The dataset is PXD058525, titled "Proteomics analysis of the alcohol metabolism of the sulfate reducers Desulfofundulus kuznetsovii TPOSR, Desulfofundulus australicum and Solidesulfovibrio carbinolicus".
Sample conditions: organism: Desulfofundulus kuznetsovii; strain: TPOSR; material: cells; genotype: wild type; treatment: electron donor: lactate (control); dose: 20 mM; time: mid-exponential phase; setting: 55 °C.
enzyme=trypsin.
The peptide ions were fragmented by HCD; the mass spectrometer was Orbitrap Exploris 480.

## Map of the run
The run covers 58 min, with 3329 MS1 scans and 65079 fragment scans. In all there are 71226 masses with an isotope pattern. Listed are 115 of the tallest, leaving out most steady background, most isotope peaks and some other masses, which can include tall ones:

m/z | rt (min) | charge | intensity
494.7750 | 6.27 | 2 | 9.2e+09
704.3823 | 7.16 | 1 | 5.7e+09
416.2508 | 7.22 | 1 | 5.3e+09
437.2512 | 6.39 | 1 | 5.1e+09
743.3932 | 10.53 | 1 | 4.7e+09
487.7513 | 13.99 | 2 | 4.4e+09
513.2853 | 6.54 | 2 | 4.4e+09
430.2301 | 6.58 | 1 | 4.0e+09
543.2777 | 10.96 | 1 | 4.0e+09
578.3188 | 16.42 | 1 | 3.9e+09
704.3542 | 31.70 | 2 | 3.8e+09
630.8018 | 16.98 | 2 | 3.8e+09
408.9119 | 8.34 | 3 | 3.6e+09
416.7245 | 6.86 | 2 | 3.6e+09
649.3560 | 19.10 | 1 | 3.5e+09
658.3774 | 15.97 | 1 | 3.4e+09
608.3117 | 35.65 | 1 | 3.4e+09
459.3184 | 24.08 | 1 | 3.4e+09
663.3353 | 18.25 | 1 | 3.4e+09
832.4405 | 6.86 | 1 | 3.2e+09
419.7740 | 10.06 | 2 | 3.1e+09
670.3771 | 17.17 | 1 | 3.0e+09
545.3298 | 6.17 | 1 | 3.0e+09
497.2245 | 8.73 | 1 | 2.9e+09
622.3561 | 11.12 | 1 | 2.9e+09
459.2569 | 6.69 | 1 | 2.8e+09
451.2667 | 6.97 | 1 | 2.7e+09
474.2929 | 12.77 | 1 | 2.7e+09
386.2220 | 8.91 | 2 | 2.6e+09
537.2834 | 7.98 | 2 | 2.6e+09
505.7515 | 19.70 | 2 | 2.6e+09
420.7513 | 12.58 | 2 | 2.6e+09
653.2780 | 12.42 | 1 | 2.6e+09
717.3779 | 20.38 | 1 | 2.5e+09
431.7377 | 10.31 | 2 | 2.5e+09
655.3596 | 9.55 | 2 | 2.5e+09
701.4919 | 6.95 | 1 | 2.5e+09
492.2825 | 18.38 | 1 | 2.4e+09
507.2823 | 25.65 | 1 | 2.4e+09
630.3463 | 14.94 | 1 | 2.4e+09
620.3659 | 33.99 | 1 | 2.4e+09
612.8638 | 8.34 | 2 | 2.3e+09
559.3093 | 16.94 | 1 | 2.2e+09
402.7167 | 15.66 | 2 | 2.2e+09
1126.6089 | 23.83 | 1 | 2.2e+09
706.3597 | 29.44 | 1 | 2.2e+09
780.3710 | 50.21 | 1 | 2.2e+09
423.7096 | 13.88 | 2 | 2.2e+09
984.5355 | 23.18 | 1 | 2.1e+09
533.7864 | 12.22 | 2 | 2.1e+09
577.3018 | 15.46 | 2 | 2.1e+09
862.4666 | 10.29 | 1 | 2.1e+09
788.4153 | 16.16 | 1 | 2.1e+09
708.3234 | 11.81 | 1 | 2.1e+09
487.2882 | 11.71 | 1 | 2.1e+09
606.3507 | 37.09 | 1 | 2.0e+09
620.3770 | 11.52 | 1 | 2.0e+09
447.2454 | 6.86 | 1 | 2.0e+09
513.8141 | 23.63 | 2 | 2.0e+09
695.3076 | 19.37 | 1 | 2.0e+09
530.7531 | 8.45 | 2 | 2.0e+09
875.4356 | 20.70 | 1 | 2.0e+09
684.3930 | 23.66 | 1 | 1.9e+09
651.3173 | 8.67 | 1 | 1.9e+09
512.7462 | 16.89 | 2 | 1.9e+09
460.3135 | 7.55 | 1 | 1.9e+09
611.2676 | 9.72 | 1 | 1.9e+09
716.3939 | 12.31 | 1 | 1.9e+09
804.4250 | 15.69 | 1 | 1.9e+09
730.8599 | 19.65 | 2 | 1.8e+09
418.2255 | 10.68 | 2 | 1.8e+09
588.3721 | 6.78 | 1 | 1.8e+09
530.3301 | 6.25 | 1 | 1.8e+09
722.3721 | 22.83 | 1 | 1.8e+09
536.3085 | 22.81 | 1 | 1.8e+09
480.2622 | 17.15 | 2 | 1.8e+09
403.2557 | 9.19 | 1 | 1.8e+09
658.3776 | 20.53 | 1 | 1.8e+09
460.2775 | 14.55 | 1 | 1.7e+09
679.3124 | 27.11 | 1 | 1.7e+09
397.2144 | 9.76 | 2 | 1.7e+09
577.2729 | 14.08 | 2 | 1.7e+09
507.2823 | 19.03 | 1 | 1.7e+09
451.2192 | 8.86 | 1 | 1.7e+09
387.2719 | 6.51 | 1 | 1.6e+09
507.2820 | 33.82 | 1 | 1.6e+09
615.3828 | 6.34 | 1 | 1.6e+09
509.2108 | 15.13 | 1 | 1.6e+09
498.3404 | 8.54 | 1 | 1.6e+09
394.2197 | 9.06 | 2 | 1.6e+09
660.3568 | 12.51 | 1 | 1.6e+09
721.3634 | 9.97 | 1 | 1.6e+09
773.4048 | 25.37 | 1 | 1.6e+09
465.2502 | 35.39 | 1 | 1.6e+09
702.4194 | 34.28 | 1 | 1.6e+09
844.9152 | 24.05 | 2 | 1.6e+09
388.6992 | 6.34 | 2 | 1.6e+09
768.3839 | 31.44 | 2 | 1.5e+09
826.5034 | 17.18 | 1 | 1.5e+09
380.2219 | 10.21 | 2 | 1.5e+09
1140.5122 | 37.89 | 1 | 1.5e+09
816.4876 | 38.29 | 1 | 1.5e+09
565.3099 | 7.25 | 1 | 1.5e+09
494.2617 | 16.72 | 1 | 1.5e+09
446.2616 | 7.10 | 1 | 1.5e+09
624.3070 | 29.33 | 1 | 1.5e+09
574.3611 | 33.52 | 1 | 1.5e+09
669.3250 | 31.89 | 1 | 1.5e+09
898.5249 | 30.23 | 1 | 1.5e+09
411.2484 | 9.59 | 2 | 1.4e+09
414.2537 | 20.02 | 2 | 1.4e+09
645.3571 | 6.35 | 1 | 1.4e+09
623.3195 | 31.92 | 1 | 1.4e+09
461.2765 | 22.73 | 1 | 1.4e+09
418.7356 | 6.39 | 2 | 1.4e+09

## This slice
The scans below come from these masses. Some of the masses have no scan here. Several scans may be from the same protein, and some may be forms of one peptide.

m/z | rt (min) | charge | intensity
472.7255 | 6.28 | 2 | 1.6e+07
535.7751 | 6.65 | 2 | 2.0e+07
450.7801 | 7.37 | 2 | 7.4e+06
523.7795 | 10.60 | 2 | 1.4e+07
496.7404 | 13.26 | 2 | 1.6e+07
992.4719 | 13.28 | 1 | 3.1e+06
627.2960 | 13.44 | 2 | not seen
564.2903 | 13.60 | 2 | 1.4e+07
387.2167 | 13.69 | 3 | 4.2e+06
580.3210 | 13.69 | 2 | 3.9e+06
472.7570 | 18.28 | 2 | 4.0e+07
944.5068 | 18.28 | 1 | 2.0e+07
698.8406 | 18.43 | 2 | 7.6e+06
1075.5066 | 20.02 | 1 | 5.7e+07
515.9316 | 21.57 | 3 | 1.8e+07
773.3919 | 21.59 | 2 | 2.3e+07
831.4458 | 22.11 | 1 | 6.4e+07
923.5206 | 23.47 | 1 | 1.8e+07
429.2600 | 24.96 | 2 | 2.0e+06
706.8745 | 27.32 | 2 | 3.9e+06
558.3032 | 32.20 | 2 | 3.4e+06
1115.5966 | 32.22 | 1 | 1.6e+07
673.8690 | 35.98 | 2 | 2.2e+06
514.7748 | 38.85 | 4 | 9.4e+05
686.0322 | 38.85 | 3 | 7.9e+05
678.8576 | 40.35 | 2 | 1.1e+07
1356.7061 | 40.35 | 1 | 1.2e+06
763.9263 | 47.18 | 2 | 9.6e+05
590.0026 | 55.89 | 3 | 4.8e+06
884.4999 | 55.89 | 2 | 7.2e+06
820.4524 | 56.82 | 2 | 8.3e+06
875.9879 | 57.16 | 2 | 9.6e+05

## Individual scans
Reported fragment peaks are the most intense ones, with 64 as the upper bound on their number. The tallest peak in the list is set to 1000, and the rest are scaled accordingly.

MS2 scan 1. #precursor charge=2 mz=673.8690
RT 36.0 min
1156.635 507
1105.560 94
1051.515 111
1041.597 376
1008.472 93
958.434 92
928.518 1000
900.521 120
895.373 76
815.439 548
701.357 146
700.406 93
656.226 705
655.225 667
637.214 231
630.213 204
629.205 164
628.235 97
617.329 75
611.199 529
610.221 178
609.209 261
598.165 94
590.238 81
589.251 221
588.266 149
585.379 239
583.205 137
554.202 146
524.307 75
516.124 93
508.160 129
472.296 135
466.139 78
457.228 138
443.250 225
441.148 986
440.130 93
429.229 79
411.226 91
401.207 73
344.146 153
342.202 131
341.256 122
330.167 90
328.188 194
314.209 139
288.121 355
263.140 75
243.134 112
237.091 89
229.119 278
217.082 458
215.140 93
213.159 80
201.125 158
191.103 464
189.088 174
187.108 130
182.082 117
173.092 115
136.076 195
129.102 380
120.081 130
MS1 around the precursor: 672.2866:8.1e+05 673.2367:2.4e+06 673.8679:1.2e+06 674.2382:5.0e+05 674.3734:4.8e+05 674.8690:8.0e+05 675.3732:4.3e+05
Best candidate: KVIMIDDIIDTA
Certainty: 99%
Interpreted peaks: 928.518 (b8); 815.439 (b7); 1156.635 (b10); 191.103 (y2); 1041.597 (b9); 288.121 (y3-H2O); 585.379 (b5); 443.250 (internal IIDT); 344.146 (internal IDD); 457.228 (internal IDDI); 472.296 (b4); 342.202 (internal DII); 341.256 (b3); 900.521 (a8); 173.092 (y2-H2O); 700.406 (b6); 330.167 (internal IDT); 401.207 (y4-H2O)

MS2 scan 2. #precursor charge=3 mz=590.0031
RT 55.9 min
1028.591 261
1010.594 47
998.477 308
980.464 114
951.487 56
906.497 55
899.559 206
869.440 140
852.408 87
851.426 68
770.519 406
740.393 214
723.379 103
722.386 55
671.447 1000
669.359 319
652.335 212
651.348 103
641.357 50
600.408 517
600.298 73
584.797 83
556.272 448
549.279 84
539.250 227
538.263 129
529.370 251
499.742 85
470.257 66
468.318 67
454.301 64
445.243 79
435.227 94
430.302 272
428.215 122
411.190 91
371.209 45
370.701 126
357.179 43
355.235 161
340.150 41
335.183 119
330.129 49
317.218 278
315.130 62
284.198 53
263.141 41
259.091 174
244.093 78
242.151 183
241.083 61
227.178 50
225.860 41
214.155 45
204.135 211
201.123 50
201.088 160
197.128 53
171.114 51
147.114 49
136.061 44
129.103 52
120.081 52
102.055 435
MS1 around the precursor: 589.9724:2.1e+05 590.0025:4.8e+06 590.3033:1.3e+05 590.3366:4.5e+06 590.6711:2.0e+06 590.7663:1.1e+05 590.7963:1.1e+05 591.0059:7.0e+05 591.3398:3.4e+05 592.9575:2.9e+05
Best candidate: QLADQLAEEVAAVIIGK
Certainty: 98%
Interpreted peaks: 671.447 (y7); 600.408 (y6); 556.272 (b5); 102.055 (imm E); 770.519 (y8); 669.359 (b6); 998.477 (b9); 317.218 (y3); 430.302 (y4); 1028.591 (y10); 529.370 (y5); 539.250 (b5-NH3); 740.393 (b7); 652.335 (b6-NH3); 204.135 (y2); 899.559 (y9); 242.151 (b2); 259.091 (internal EE); 355.235 (internal AAVI); 201.088 (internal AE); 869.440 (b8); 538.263 (b5-H2O); 428.215 (b4); 980.464 (b9-H2O); 723.379 (b7-NH3); 651.348 (b6-H2O); 411.190 (b4-NH3); 852.408 (b8-NH3); 244.093 (internal DQ); 851.426 (b8-H2O); 315.130 (internal ADQ); 241.083 (internal EE-H2O); 722.386 (b7-H2O); 284.198 (internal AVI); 129.103 (y1-H2O); 171.114 (internal VA); 227.178 (internal II); 330.129 (internal AEE); 147.114 (y1); 1010.594 (y10-H2O); 214.155 (a2); 357.179 (internal DQL)

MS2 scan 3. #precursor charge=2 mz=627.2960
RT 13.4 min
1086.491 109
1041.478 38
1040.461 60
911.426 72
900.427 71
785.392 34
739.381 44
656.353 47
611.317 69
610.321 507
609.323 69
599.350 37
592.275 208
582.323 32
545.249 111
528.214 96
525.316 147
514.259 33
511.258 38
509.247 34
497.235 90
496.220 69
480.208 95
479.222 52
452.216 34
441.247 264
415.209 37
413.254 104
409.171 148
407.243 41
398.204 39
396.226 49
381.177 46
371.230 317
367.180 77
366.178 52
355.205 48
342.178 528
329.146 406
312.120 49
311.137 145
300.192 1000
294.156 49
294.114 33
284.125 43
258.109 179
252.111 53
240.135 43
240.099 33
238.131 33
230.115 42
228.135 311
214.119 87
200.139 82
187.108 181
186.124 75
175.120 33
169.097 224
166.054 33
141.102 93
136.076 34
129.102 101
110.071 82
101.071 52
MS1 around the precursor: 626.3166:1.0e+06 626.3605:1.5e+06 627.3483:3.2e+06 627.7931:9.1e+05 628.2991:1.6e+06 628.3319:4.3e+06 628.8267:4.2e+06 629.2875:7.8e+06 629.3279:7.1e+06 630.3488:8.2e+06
Best candidate: VNEGDGAFYGPK
Certainty: 90%
Interpreted peaks: 129.102 (y1-H2O); 214.119 (b2); 186.124 (a2); 911.426 (y9); 611.317 (y5); 1040.461 (y10); 739.381 (y7); 136.076 (imm Y)

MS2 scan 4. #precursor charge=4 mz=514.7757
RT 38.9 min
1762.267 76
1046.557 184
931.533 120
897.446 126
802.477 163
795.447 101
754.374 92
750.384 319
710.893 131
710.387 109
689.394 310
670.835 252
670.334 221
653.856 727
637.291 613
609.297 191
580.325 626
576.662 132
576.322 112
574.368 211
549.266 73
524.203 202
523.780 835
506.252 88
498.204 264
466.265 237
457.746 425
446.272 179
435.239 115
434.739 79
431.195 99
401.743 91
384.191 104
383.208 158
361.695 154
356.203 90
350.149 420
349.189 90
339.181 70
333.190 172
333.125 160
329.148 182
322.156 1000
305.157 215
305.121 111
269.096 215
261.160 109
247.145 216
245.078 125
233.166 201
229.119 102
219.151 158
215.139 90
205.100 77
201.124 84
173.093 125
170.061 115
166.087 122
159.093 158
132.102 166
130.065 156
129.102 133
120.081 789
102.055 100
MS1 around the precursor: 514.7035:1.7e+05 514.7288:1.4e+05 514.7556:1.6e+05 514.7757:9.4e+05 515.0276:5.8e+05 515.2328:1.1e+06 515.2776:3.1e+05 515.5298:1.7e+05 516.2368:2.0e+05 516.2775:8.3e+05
Best candidate: AEEHGIIFLDEIDKIASR
Certainty: 99%
Interpreted peaks: 523.780 (y9++); 120.081 (imm F); 653.856 (y11++); 580.325 (y10++); 637.291 (b6); 457.746 (y8-NH3++); 750.384 (b7); 689.394 (y6); 466.265 (y8++); 574.368 (y5); 524.203 (b5); 233.166 (internal IF-CO); 609.297 (a6); 1046.557 (y9); 446.272 (y4); 333.190 (y3); 802.477 (y7); 576.662 (y15+++ isotope); 710.893 (y12++ isotope); 897.446 (b8); 245.078 (internal DE); 173.093 (a2); 931.533 (y8); 576.322 (y15+++); 710.387 (y12++); 261.160 (internal IF); 229.119 (internal LD); 795.447 (y14++); 102.055 (imm E); 401.743 (y7++); 201.124 (internal LD-CO)

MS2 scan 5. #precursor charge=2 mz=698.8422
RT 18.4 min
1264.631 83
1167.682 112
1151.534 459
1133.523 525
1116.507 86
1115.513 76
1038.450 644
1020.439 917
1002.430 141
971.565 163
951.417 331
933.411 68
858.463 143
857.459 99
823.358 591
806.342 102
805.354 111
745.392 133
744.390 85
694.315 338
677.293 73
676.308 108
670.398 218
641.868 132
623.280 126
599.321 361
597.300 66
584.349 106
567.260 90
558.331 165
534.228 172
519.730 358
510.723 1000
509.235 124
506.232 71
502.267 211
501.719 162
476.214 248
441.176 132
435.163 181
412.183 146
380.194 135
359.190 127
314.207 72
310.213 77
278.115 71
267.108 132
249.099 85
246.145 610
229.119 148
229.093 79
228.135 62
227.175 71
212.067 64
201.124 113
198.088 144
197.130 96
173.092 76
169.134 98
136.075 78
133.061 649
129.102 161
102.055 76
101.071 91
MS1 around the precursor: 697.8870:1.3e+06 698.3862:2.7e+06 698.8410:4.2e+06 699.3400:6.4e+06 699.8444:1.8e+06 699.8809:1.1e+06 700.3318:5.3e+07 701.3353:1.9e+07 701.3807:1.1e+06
Best candidate: EHIENAEQSLLN
Certainty: 99%
Interpreted peaks: 510.723 (b9-H2O++); 1020.439 (b9-H2O); 133.061 (y1); 1038.450 (b9); 246.145 (y2); 823.358 (b7); 1133.523 (b10-H2O); 1151.534 (b10); 519.730 (b9++); 694.315 (b6); 951.417 (b8); 476.214 (b8++); 229.119 (y2-NH3); 412.183 (b7++); 380.194 (b3); 267.108 (b2); 623.280 (b5); 509.235 (b4); 201.124 (internal SL); 805.354 (b7-H2O); 676.308 (b6-H2O); 101.071 (imm Q); 567.260 (b10-H2O++); 249.099 (b2-H2O); 102.055 (a1); 677.293 (b6-NH3); 314.207 (internal SLL); 227.175 (internal LL); 933.411 (b8-H2O); 228.135 (y2-H2O)

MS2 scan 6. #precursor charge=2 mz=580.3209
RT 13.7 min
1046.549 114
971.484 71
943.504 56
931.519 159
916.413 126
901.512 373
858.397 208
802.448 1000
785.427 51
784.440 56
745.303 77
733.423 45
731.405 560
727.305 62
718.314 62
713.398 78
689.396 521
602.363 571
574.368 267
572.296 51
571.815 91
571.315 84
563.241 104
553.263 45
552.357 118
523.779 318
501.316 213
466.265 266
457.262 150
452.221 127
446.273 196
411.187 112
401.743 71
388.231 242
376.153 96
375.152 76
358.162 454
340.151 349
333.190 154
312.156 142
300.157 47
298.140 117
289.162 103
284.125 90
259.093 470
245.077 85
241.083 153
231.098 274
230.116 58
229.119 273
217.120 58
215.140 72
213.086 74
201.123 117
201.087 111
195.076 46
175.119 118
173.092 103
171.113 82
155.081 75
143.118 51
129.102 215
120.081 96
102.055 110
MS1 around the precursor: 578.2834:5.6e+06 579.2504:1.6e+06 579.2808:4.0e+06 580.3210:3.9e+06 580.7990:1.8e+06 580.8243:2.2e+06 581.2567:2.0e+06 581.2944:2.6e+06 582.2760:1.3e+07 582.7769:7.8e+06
Relative to scan 4, the neutral mass is about 896.45 Da lighter. The peaks in common include scan 4's y4, y5, y6, y7++, y8, y8++, y9 and y9++.
Best candidate: LDEIDKIASR
Certainty: 99%
Interpreted peaks: 689.396 (y6); 358.162 (b3); 340.151 (b3-H2O); 523.779 (y9++); 229.119 (b2); 574.368 (y5); 466.265 (y8++); 446.273 (y4); 931.519 (y8); 333.190 (y3); 457.262 (y8-H2O++); 175.119 (y1); 201.123 (a2); 1046.549 (y9); 102.055 (imm E); 571.815 (prec-H2O++ isotope); 571.315 (prec-H2O++); 401.743 (y7++)

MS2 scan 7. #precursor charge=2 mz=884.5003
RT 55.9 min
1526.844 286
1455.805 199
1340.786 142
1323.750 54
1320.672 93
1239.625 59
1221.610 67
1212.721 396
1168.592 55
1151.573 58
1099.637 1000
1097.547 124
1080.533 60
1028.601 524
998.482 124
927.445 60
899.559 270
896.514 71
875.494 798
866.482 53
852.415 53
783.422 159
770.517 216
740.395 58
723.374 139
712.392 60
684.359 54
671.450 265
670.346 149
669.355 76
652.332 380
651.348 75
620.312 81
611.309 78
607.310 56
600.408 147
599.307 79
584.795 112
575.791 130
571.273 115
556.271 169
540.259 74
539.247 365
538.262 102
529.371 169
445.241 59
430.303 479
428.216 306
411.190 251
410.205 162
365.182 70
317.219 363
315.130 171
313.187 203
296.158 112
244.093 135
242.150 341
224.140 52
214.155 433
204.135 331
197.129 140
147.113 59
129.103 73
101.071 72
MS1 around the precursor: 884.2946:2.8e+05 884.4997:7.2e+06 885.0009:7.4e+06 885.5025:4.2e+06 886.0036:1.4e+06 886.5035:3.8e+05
The same neutral mass as scan 2, in a different charge state and at about the same time. Recurring here: that scan's y3, y4, y5, y6, y7, y8, y9 and y10.
Best candidate: QLADQLAEEVAAVIIGK
Certainty: 99%
Interpreted peaks: 1099.637 (y11); 875.494 (prec-H2O++); 1028.601 (y10); 430.303 (y4); 214.155 (a2); 1212.721 (y12); 652.332 (b6-NH3); 539.247 (b5-NH3); 317.219 (y3); 242.150 (b2); 204.135 (y2); 428.216 (b4); 1526.844 (y15); 899.559 (y9); 671.450 (y7); 411.190 (b4-NH3); 770.517 (y8); 313.187 (b3); 1455.805 (y14); 315.130 (internal ADQ); 556.271 (b5); 529.371 (y5); 410.205 (b4-H2O); 600.408 (y6); 1340.786 (y13); 723.374 (b7-NH3); 244.093 (internal DQ); 998.482 (b9); 1097.547 (b10); 296.158 (b3-NH3); 538.262 (b5-H2O); 1320.672 (b13-H2O); 669.355 (b6); 651.348 (b6-H2O); 129.103 (y1-H2O); 101.071 (a1); 1221.610 (b12-H2O); 1080.533 (b10-NH3); 147.113 (y1); 1239.625 (b12); 740.395 (b7); 1168.592 (b11); 1323.750 (y13-NH3); 852.415 (b8-NH3); 224.140 (b2-H2O)

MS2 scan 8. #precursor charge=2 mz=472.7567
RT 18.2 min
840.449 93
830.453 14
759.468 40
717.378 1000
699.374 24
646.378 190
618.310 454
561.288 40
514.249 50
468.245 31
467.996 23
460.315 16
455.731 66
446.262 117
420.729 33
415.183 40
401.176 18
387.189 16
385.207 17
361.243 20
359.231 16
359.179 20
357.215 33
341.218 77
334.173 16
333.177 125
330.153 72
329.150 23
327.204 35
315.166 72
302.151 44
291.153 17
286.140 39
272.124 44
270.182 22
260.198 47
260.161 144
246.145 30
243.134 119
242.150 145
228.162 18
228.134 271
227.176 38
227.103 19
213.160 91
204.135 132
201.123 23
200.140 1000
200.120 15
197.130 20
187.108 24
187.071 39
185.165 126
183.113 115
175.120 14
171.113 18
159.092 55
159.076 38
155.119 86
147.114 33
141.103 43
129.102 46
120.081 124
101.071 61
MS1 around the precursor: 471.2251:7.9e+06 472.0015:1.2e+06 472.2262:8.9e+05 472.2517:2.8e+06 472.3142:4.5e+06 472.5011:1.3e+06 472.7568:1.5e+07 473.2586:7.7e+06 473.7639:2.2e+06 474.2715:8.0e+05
Best candidate: NIVGDIEGK
Certainty: 99%
Interpreted peaks: 717.378 (y7); 200.140 (a2); 618.310 (y6); 228.134 (b2); 204.135 (y2); 185.165 (internal IV-CO); 333.177 (y3); 243.134 (internal IE); 446.262 (y4); 213.160 (internal IV); 315.166 (y3-H2O); 129.102 (y1-H2O); 272.124 (internal VGD); 415.183 (internal GDIE); 561.288 (y5); 187.071 (internal EG); 286.140 (internal GDI); 159.076 (internal EG-CO); 327.204 (b3); 147.114 (y1); 699.374 (y7-H2O); 187.108 (y2-NH3); 270.182 (internal IVG); 385.207 (internal IVGD)

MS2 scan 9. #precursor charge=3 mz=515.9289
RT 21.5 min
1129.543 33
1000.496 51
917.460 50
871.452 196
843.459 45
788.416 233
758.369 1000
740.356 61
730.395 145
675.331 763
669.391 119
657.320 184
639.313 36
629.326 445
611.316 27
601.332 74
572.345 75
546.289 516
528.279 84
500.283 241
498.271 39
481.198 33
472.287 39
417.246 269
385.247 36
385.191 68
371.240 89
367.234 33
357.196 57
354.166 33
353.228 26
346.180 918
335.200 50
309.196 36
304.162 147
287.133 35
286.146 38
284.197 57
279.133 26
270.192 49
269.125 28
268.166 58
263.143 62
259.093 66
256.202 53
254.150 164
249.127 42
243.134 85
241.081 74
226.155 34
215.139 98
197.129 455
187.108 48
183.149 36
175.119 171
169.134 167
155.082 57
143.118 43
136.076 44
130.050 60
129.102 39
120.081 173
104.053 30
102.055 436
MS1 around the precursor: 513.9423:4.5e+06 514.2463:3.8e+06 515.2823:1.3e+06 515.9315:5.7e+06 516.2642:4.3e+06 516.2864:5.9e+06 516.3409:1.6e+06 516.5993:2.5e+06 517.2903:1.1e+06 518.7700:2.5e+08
Best candidate: RITEEELEELER
Certainty: 99%
Interpreted peaks: 758.369 (b6); 675.331 (y5); 546.289 (y4); 197.129 (internal IT-H2O); 629.326 (b5); 102.055 (imm E); 417.246 (y3); 500.283 (b4); 788.416 (y6); 871.452 (b7); 657.320 (y5-H2O); 175.119 (y1); 304.162 (y2); 215.139 (internal IT); 371.240 (b3); 243.134 (internal EL); 528.279 (y4-H2O); 241.081 (internal EE-H2O); 601.332 (a5); 259.093 (internal EE); 740.356 (b6-H2O); 1000.496 (b8); 917.460 (y7); 270.192 (b2); 843.459 (a7); 472.287 (a4); 287.133 (y2-NH3); 1129.543 (b9); 611.316 (b5-H2O); 353.228 (b3-H2O)

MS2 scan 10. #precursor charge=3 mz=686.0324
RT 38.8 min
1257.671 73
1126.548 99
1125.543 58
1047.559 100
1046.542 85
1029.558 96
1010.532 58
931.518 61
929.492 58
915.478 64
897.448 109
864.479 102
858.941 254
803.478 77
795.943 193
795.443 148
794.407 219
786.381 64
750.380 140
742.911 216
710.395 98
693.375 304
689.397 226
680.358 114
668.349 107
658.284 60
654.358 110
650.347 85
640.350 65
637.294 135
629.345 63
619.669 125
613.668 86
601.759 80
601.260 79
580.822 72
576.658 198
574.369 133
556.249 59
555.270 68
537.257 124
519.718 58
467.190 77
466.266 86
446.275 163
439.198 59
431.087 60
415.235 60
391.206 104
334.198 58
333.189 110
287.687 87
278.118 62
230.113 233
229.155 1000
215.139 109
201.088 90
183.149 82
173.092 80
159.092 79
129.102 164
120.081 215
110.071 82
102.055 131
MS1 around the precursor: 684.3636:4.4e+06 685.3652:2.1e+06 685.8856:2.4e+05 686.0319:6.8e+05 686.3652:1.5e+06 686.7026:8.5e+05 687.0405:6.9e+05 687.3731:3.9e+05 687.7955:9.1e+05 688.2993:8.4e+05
The same neutral mass as scan 4, at another charge and at about the same time. The peaks in common include that scan's y4, y5, y6, y8, y8++, y9, y12++ and y14++.
Best candidate: AEEHGIIFLDEIDKIASR
Certainty: 99%
Interpreted peaks: 689.397 (y6); 120.081 (imm F); 795.943 (y14++ isotope); 446.275 (y4); 795.443 (y14++); 750.380 (b7); 637.294 (b6); 574.369 (y5); 102.055 (imm E); 680.358 (prec-NH3+++); 333.189 (y3); 897.448 (b8); 710.395 (y12++); 201.088 (b2); 287.687 (y5++); 466.266 (y8++); 1046.542 (y9); 110.071 (imm H); 173.092 (a2); 467.190 (b4); 931.518 (y8); 1125.543 (b10); 1010.532 (b9)

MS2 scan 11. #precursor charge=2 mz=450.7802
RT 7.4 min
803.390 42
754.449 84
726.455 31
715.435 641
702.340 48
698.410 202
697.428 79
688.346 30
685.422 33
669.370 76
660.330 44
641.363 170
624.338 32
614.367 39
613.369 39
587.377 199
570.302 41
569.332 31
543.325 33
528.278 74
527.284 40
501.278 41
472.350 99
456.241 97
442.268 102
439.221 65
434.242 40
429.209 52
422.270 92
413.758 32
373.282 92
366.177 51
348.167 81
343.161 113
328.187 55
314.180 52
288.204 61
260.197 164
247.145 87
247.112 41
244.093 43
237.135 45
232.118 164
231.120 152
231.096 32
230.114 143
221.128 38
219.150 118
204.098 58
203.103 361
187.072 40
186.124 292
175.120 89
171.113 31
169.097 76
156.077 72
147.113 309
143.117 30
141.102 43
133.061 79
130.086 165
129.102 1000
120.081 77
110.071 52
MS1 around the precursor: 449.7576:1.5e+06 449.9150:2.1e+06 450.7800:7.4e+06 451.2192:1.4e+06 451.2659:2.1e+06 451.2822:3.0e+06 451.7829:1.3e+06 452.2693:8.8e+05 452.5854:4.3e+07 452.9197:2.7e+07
Best candidate: GKQDVLLK
Certainty: 99%
Interpreted peaks: 129.102 (y1-H2O); 715.435 (y6); 147.113 (y1); 186.124 (b2); 698.410 (y6-NH3); 587.377 (y5); 641.363 (b6); 130.086 (y1-NH3); 260.197 (y2); 343.161 (internal QDV); 442.268 (prec-NH3++); 472.350 (y4); 373.282 (y3); 422.270 (y7++); 754.449 (b7); 697.428 (y6-H2O); 169.097 (b2-NH3); 528.278 (b5); 328.187 (internal DVL); 314.180 (b3); 429.209 (b4); 244.093 (internal QD); 613.369 (a6); 413.758 (y7-NH3++); 624.338 (b6-NH3); 726.455 (a7)

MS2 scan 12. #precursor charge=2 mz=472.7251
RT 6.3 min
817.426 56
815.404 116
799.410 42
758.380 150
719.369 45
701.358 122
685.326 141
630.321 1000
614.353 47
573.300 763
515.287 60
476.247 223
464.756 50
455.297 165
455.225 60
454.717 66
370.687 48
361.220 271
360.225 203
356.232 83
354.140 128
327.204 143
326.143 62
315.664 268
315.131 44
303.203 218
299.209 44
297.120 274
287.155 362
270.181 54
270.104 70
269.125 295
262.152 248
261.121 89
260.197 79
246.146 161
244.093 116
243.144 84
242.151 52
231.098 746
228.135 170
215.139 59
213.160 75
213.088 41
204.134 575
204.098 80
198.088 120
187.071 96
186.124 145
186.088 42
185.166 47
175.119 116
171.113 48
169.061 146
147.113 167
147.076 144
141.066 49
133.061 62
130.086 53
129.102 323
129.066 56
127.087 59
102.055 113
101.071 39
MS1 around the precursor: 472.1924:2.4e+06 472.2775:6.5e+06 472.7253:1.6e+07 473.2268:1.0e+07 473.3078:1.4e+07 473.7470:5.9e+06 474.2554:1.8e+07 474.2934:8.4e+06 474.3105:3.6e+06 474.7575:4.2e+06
Best candidate: EGGAGPDVSR
Certainty: 99%
Interpreted peaks: 630.321 (y6); 573.300 (y5); 287.155 (y5++); 297.120 (b4-H2O); 361.220 (y3); 315.664 (y6++); 262.152 (y2); 476.247 (y4); 758.380 (y8); 169.061 (b2-H2O); 354.140 (b5-H2O); 701.358 (y7); 175.119 (y1); 815.404 (y9); 244.093 (b3); 102.055 (a1); 187.071 (b2); 129.066 (internal GA); 370.687 (y8-H2O++); 315.131 (b4); 186.088 (internal GGA); 213.088 (internal PD); 101.071 (internal GA-CO)

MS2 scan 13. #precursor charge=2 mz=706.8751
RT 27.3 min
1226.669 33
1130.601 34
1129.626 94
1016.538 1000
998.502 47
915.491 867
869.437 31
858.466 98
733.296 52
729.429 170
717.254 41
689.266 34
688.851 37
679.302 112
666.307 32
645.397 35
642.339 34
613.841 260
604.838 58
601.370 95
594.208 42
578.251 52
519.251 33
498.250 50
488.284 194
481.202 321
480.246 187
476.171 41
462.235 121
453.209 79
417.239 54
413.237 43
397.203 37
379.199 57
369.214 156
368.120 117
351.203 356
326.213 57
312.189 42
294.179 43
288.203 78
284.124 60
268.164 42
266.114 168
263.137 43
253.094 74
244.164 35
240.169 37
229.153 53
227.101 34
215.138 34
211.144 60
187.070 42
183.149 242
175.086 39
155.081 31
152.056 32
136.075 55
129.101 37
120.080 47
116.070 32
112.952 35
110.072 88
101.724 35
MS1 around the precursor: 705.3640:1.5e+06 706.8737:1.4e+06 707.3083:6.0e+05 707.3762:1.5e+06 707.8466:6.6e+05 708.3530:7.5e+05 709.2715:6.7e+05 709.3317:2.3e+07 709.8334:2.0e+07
Best candidate: EGPITGEQIAERL
Certainty: 99%
Interpreted peaks: 1016.538 (y9); 915.491 (y8); 613.841 (y11++); 183.149 (internal PI-CO); 488.284 (y4); 480.246 (b5-H2O); 729.429 (y6); 266.114 (b3-H2O); 369.214 (a4); 858.466 (y7); 601.370 (y5); 1129.626 (y10); 288.203 (y2); 211.144 (internal PI); 284.124 (b3); 604.838 (y11-H2O++); 379.199 (b4-H2O); 417.239 (y3); 498.250 (b5); 187.070 (b2); 268.164 (internal GPI); 397.203 (b4); 642.339 (y12++); 215.138 (internal IT); 1226.669 (y11); 666.307 (b7-H2O); 155.081 (internal GP)

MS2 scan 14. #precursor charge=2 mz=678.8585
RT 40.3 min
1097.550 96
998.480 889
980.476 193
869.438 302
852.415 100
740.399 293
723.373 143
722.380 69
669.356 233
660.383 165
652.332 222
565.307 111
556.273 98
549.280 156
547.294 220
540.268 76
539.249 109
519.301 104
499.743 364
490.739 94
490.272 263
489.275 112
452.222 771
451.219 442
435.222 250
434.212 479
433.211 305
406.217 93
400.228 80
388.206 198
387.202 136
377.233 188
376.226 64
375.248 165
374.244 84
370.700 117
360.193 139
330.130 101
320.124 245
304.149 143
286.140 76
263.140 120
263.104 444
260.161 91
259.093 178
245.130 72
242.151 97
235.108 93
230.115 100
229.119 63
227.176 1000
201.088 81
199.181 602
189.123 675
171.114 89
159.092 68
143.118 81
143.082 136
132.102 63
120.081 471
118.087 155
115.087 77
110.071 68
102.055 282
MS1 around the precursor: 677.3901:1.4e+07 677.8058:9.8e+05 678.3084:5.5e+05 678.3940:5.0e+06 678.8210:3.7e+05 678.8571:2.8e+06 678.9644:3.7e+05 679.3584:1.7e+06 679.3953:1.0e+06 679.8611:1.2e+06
Relative to scan 7, this peptide measures about 411.28 Da lighter. The peaks in common include that scan's b2, b5, b6, b7, b9 and b10. Moved by the same mass: that scan's y5 to 118.087 (y1 here), y6 to 189.123 (y2 here), y7 to 260.161 (y3 here).
Best candidate: QLADQLAEEVAAV
Certainty: 99%
Interpreted peaks: 998.480 (b9); 189.123 (y2); 869.438 (b8); 740.399 (b7); 102.055 (imm E); 669.356 (b6); 652.332 (b6-NH3); 980.476 (b9-H2O); 118.087 (y1); 723.373 (b7-NH3); 539.249 (b5-NH3); 330.130 (internal AEE); 852.415 (b8-NH3); 556.273 (b5); 242.151 (b2); 1097.550 (b10); 260.161 (y3); 171.114 (y2-H2O); 722.380 (b7-H2O)

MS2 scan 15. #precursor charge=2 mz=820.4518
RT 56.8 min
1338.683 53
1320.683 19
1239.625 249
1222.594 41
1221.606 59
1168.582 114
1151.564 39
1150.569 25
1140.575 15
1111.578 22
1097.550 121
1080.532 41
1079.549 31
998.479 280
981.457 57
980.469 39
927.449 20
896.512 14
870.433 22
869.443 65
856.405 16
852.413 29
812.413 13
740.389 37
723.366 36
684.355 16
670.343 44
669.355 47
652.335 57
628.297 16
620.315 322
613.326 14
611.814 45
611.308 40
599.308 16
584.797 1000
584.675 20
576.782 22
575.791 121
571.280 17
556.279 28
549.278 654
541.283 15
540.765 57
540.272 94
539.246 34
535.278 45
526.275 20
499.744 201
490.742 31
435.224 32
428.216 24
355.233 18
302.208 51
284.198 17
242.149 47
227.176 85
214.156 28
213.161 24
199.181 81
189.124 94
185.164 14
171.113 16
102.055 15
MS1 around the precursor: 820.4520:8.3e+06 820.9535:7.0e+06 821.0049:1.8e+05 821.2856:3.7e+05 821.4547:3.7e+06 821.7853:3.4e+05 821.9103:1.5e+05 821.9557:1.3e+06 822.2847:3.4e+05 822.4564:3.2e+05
Against scan 7, this peptide measures about 128.10 Da lighter. Recurring here: that scan's b4, b5, b6, b7, b9, b10, b11 and b12. Moved by the same mass: scan 7's y3 to 189.124 (y2 here), y4 to 302.208 (y3 here).
Best candidate: QLADQLAEEVAAVIIG
Certainty: 99%
Interpreted peaks: 998.479 (b9); 1239.625 (b12); 1097.550 (b10); 1168.582 (b11); 189.124 (y2); 869.443 (b8); 1221.606 (b12-H2O); 652.335 (b6-NH3); 981.457 (b9-NH3); 1338.683 (b13); 302.208 (y3); 669.355 (b6); 242.149 (b2); 1222.594 (b12-NH3); 1080.532 (b10-NH3); 980.469 (b9-H2O); 1151.564 (b11-NH3); 740.389 (b7); 723.366 (b7-NH3); 539.246 (b5-NH3); 1079.549 (b10-H2O); 852.413 (b8-NH3); 214.156 (a2); 556.279 (b5); 1150.569 (b11-H2O); 428.216 (b4); 1320.683 (b13-H2O); 355.233 (internal AAVI); 284.198 (y3-H2O); 171.113 (y2-H2O); 102.055 (imm E)

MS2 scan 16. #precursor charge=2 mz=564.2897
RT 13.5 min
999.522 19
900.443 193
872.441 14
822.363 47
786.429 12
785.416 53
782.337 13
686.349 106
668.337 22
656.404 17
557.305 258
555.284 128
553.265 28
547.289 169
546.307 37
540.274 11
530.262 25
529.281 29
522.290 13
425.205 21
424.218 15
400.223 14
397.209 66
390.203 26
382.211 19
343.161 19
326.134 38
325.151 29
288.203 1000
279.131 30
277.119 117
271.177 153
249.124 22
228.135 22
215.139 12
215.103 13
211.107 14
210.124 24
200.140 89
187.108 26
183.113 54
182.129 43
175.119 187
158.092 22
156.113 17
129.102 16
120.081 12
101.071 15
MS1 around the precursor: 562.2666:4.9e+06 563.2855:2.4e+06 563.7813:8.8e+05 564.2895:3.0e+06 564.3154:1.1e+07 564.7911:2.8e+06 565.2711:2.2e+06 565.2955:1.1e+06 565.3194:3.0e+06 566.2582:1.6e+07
Best candidate: QVDVEPGDIR
Certainty: 99%
Interpreted peaks: 288.203 (y2); 557.305 (y5); 900.443 (y8); 175.119 (y1); 271.177 (y2-NH3); 555.284 (prec-H2O++); 686.349 (y6); 200.140 (a2); 785.416 (y7); 822.363 (b8-H2O); 326.134 (b3-NH3); 325.151 (b3-H2O); 553.265 (b5-H2O); 187.108 (internal VD-CO); 210.124 (b2-H2O); 228.135 (b2); 158.092 (y1-NH3); 425.205 (b4-NH3); 343.161 (b3); 101.071 (a1); 424.218 (b4-H2O); 211.107 (b2-NH3); 215.103 (internal VD); 540.274 (y5-NH3)

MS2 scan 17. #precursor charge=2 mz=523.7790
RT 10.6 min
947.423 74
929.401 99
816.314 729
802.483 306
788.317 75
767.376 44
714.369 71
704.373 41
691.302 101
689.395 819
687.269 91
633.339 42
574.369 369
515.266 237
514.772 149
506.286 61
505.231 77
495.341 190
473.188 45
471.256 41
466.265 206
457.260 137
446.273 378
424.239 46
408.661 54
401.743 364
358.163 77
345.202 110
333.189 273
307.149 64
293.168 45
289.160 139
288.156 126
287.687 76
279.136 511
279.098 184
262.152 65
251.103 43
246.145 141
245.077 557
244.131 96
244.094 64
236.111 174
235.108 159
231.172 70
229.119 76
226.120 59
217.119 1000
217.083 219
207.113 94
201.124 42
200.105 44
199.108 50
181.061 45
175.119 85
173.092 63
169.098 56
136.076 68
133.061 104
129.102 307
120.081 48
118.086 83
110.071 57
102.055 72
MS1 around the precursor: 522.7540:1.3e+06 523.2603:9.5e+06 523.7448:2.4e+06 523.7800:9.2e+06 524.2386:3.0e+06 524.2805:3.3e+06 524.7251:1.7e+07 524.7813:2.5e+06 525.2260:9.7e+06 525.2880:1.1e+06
Compared with scan 6, the neutral mass is about 113.08 Da lighter. The peaks in common include that scan's y1, y3, y4, y5, y6, y7++ and y8++. Moved by the same mass: that scan's b3 to 245.077 (b2 here).
Best candidate: DEIDKIASR
Certainty: 99%
Interpreted peaks: 689.395 (y6); 245.077 (b2); 446.273 (y4); 574.369 (y5); 401.743 (y7++); 802.483 (y7); 333.189 (y3); 515.266 (prec-NH3++); 217.083 (a2); 466.265 (y8++); 514.772 (prec-H2O++); 457.260 (y8-H2O++); 345.202 (y6++); 244.131 (internal DK); 175.119 (y1); 358.163 (b3); 287.687 (y5++); 229.119 (internal ID); 102.055 (imm E); 714.369 (b6); 262.152 (y2); 473.188 (b4); 201.124 (internal ID-CO)

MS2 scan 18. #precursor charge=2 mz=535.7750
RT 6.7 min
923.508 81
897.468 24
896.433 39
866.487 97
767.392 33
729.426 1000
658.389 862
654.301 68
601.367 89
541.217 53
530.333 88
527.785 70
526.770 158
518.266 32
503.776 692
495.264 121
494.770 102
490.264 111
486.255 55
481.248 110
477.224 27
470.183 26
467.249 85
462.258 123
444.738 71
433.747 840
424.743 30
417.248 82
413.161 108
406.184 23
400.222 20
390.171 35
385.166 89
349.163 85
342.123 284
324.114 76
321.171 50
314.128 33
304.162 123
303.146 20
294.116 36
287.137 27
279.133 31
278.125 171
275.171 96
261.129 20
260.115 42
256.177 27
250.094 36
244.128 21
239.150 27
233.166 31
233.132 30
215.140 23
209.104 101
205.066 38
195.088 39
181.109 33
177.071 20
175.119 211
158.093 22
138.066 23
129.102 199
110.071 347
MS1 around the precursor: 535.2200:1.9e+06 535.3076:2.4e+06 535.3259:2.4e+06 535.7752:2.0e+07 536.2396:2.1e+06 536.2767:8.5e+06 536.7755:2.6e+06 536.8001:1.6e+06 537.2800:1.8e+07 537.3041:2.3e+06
Best candidate: M[Oxidation]GHAGAIIER
Certainty: 99%
Interpreted peaks: 729.426 (y7); 658.389 (y6); 433.747 (y8++); 503.776 (prec-CH4SO++); 110.071 (imm H); 342.123 (b3); 175.119 (y1); 278.125 (b3-CH4SO); 526.770 (prec-H2O++); 462.258 (y9++); 304.162 (y2); 413.161 (b4); 209.104 (internal HA); 866.487 (y8); 385.166 (a4); 601.367 (y5); 530.333 (y4); 349.163 (b4-CH4SO); 417.248 (y3); 923.508 (y9); 324.114 (b3-H2O); 654.301 (b7); 541.217 (b6); 896.433 (b9); 195.088 (internal GH); 205.066 (b2); 767.392 (b8); 314.128 (a3); 181.109 (internal HA-CO); 424.743 (y8-H2O++); 287.137 (y2-NH3); 477.224 (b6-CH4SO); 470.183 (b5); 406.184 (b5-CH4SO); 158.093 (y1-NH3); 177.071 (a2); 400.222 (y3-NH3)

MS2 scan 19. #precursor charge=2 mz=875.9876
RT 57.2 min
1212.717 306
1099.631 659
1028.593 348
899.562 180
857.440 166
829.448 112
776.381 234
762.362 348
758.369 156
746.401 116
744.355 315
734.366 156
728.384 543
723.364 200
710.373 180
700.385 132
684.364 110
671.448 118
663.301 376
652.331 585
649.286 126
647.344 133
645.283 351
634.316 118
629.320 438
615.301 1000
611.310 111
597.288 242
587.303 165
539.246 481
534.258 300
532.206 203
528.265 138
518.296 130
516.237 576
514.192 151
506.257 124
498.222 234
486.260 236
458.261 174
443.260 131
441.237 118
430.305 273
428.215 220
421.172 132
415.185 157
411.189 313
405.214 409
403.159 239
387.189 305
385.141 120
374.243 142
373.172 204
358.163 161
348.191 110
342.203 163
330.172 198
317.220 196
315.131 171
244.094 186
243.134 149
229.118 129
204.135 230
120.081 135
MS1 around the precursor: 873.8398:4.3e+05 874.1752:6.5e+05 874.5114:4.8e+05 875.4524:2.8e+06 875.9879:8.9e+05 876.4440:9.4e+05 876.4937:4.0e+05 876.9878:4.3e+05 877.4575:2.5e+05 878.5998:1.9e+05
Against scan 7, this peptide measures about 17.03 Da lighter. Recurring here: scan 7's y2, y3, y4, y7, y9, y10, y11 and y12. Moved by the same mass: scan 7's b4 to 411.189, b5 to 539.246, b6 to 652.331, b7 to 723.364.
Best candidate: [Gln->pyro-Glu]-QLADQLAEEVAAVIIGK
Certainty: 99%
Interpreted peaks: 1099.631 (y11); 652.331 (b6); 539.246 (b5); 1028.593 (y10); 411.189 (b4); 1212.717 (y12); 430.305 (y4); 204.135 (y2); 428.215 (internal LADQ); 723.364 (b7); 317.220 (y3); 899.562 (y9); 315.131 (internal ADQ); 358.163 (internal EEV); 634.316 (b6-H2O); 671.448 (y7)

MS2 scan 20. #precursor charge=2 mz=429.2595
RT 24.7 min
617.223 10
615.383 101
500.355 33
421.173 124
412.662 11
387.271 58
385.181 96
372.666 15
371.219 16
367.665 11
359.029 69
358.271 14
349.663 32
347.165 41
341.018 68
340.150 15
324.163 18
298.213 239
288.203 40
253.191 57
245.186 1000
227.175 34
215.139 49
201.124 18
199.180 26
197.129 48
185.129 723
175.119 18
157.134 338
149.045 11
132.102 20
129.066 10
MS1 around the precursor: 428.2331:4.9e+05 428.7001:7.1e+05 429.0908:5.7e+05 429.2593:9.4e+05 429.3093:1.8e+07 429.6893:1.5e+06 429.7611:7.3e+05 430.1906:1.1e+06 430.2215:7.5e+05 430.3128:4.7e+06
Best candidate: not identified

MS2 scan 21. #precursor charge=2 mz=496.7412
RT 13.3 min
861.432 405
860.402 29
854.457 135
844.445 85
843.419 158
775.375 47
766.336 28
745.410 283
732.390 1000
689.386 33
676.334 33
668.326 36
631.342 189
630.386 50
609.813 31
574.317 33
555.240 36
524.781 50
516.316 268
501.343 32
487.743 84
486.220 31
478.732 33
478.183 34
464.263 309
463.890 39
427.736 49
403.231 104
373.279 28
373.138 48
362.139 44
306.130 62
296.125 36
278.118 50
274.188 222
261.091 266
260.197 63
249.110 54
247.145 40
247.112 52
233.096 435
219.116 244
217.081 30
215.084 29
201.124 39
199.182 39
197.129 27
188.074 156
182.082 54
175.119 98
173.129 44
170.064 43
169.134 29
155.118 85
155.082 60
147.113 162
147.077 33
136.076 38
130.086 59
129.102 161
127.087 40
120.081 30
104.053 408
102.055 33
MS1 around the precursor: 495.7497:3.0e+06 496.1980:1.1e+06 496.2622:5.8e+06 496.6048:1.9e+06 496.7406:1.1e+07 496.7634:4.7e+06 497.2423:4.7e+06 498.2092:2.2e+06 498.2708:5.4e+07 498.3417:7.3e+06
Best candidate: METDLEVR
Certainty: 99%
Interpreted peaks: 732.390 (y6); 233.096 (a2); 104.053 (imm M); 861.432 (y7); 516.316 (y4); 261.091 (b2); 274.188 (y2); 631.342 (y5); 843.419 (y7-H2O); 403.231 (y3); 175.119 (y1); 362.139 (b3); 102.055 (imm E); 217.081 (internal TD)

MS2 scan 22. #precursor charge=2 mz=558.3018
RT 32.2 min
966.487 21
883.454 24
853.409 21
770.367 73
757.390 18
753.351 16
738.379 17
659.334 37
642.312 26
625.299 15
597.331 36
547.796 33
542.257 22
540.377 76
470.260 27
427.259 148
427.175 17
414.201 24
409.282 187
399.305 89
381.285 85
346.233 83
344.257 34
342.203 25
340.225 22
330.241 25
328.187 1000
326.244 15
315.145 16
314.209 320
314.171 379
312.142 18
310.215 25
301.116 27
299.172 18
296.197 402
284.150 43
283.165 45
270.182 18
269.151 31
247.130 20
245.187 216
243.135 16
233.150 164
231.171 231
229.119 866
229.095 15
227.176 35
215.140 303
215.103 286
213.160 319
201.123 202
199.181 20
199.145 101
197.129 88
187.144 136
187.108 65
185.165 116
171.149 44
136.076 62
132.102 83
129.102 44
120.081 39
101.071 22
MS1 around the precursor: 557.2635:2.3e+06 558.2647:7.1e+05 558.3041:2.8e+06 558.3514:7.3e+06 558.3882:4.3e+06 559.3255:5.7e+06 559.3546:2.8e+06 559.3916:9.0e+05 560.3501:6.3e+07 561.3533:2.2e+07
Best candidate: VELQDGQITL
Certainty: 99%
Interpreted peaks: 229.119 (b2); 314.209 (a3); 215.140 (y2-H2O); 201.123 (a2); 233.150 (y2); 132.102 (y1); 346.233 (y3); 770.367 (b7); 470.260 (b4); 301.116 (internal QDG); 642.312 (b6); 342.203 (b3); 414.201 (internal LQDG); 883.454 (b8); 101.071 (imm Q); 966.487 (b9-H2O); 299.172 (internal GQI); 753.351 (b7-NH3)

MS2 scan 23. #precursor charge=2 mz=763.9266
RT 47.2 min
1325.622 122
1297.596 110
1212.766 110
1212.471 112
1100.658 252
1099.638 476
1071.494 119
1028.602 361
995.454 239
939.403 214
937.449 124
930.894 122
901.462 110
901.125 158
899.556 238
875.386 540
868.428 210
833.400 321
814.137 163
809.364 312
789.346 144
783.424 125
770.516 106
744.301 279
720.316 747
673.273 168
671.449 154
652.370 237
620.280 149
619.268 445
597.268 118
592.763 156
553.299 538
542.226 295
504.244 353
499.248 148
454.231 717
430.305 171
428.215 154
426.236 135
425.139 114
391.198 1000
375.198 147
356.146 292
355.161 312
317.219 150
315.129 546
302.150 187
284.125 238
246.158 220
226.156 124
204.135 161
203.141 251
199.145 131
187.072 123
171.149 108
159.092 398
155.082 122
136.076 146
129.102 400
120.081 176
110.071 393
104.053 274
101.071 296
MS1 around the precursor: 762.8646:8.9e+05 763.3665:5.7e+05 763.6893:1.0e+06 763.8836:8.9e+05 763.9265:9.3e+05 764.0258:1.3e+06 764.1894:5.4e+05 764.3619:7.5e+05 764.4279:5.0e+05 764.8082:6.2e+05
Compared with scan 7, this peptide measures about 241.15 Da lighter. Recurring here: scan 7's y2, y3, y4, y7, y8, y9, y10 and y11. Shifted by that mass: scan 7's b4 to 187.072 (b2 here), b5 to 315.129 (b3 here), b6 to 428.215 (b4 here), b7 to 499.248 (b5 here).
Best candidate: ADQLAEEVAAVIIGK
Certainty: 99%
Interpreted peaks: 315.129 (b3); 1099.638 (y11); 129.102 (y1-H2O); 1028.602 (y10); 101.071 (imm Q); 899.556 (y9); 430.305 (y4); 204.135 (y2); 428.215 (b4); 671.449 (y7); 317.219 (y3); 499.248 (b5); 187.072 (b2); 770.516 (y8)

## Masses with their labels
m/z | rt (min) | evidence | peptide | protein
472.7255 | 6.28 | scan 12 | EGGAGPDVSR | hslU
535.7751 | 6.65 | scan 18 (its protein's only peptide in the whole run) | M[Oxidation]GHAGAIIER | sucD (rests on one peptide)
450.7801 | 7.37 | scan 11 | GKQDVLLK | ATPase/GTPase, AAA15 family (A0A1M6E8P8)
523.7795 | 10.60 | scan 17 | DEIDKIASR | hslU
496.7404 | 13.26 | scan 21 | METDLEVR | ATPase/GTPase, AAA15 family (A0A1M6E8P8)
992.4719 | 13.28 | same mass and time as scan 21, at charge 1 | METDLEVR | ATPase/GTPase, AAA15 family (A0A1M6E8P8)
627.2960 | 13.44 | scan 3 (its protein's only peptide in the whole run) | VNEGDGAFYGPK | thrS (rests on one peptide)
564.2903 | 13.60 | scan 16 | QVDVEPGDIR | Electron transfer flavoprotein alpha subunit apoprotein (A0A1M4UX23)
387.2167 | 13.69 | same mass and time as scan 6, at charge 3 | LDEIDKIASR | hslU
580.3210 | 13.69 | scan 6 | LDEIDKIASR | hslU
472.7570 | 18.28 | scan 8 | NIVGDIEGK | prs
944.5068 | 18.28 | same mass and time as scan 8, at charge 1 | NIVGDIEGK | prs
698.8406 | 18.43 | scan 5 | EHIENAEQSLLN | DNA-binding transcriptional regulator, GntR family (A0A1M6CUF7)
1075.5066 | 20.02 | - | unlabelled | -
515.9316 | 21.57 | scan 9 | RITEEELEELER | DNA-binding transcriptional regulator, GntR family (A0A1M6CUF7)
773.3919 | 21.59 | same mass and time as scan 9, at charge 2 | RITEEELEELER | DNA-binding transcriptional regulator, GntR family (A0A1M6CUF7)
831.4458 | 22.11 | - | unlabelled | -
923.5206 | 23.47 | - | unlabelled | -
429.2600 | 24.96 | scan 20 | unlabelled | -
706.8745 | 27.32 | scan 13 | EGPITGEQIAERL | CBS domain-containing protein (A0A1M6A5Q1)
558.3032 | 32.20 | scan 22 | VELQDGQITL | Electron transfer flavoprotein alpha subunit apoprotein (A0A1M4UX23)
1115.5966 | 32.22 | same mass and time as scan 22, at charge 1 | VELQDGQITL | Electron transfer flavoprotein alpha subunit apoprotein (A0A1M4UX23)
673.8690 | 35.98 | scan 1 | KVIMIDDIIDTA | prs
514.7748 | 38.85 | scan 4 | AEEHGIIFLDEIDKIASR | hslU
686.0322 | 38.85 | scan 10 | AEEHGIIFLDEIDKIASR | hslU
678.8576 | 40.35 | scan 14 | QLADQLAEEVAAV | Electron transfer flavoprotein alpha subunit apoprotein (A0A1M4UX23)
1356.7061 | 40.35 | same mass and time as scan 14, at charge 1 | QLADQLAEEVAAV | Electron transfer flavoprotein alpha subunit apoprotein (A0A1M4UX23)
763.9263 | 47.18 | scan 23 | ADQLAEEVAAVIIGK | Electron transfer flavoprotein alpha subunit apoprotein (A0A1M4UX23)
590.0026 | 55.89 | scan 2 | QLADQLAEEVAAVIIGK | Electron transfer flavoprotein alpha subunit apoprotein (A0A1M4UX23)
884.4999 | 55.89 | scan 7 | QLADQLAEEVAAVIIGK | Electron transfer flavoprotein alpha subunit apoprotein (A0A1M4UX23)
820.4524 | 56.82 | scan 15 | QLADQLAEEVAAVIIG | Electron transfer flavoprotein alpha subunit apoprotein (A0A1M4UX23)
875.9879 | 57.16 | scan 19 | [Gln->pyro-Glu]-QLADQLAEEVAAVIIGK | Electron transfer flavoprotein alpha subunit apoprotein (A0A1M4UX23)

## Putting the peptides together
- Scans 1 and 8: 2 peptides of Ribose-phosphate pyrophosphokinase (prs, A0A1M6CUL5, Desulfofundulus thermosubterraneus). These scans cover residues 228-248 of its 335 residues.
- Scans 2, 7, 14, 15, 16, 19, 22 and 23: 6 peptides of Electron transfer flavoprotein alpha subunit apoprotein (SAMN02745218_00591, A0A1M4UX23, Desulfofundulus australicus). These scans cover residues 29-45, 124-133 and 178-187 of its 331 residues.
- Scans 4, 6, 10, 12 and 17: 4 peptides of ATP-dependent protease ATPase subunit HslU (hslU, A0A1M6EY39, Desulfofundulus thermosubterraneus). These scans cover residues 273-300 of its 469 residues.
- Scans 5 and 9: 2 peptides of DNA-binding transcriptional regulator, GntR family (SAMN02745219_00758, A0A1M6CUF7, Desulfofundulus thermosubterraneus). These scans cover residues 108-119 and 208-219 of its 226 residues.
- Scans 11 and 21: 2 peptides of ATPase/GTPase, AAA15 family (SAMN02745219_01149, A0A1M6E8P8, Desulfofundulus thermosubterraneus). These scans cover residues 205-212 and 355-362 of its 362 residues.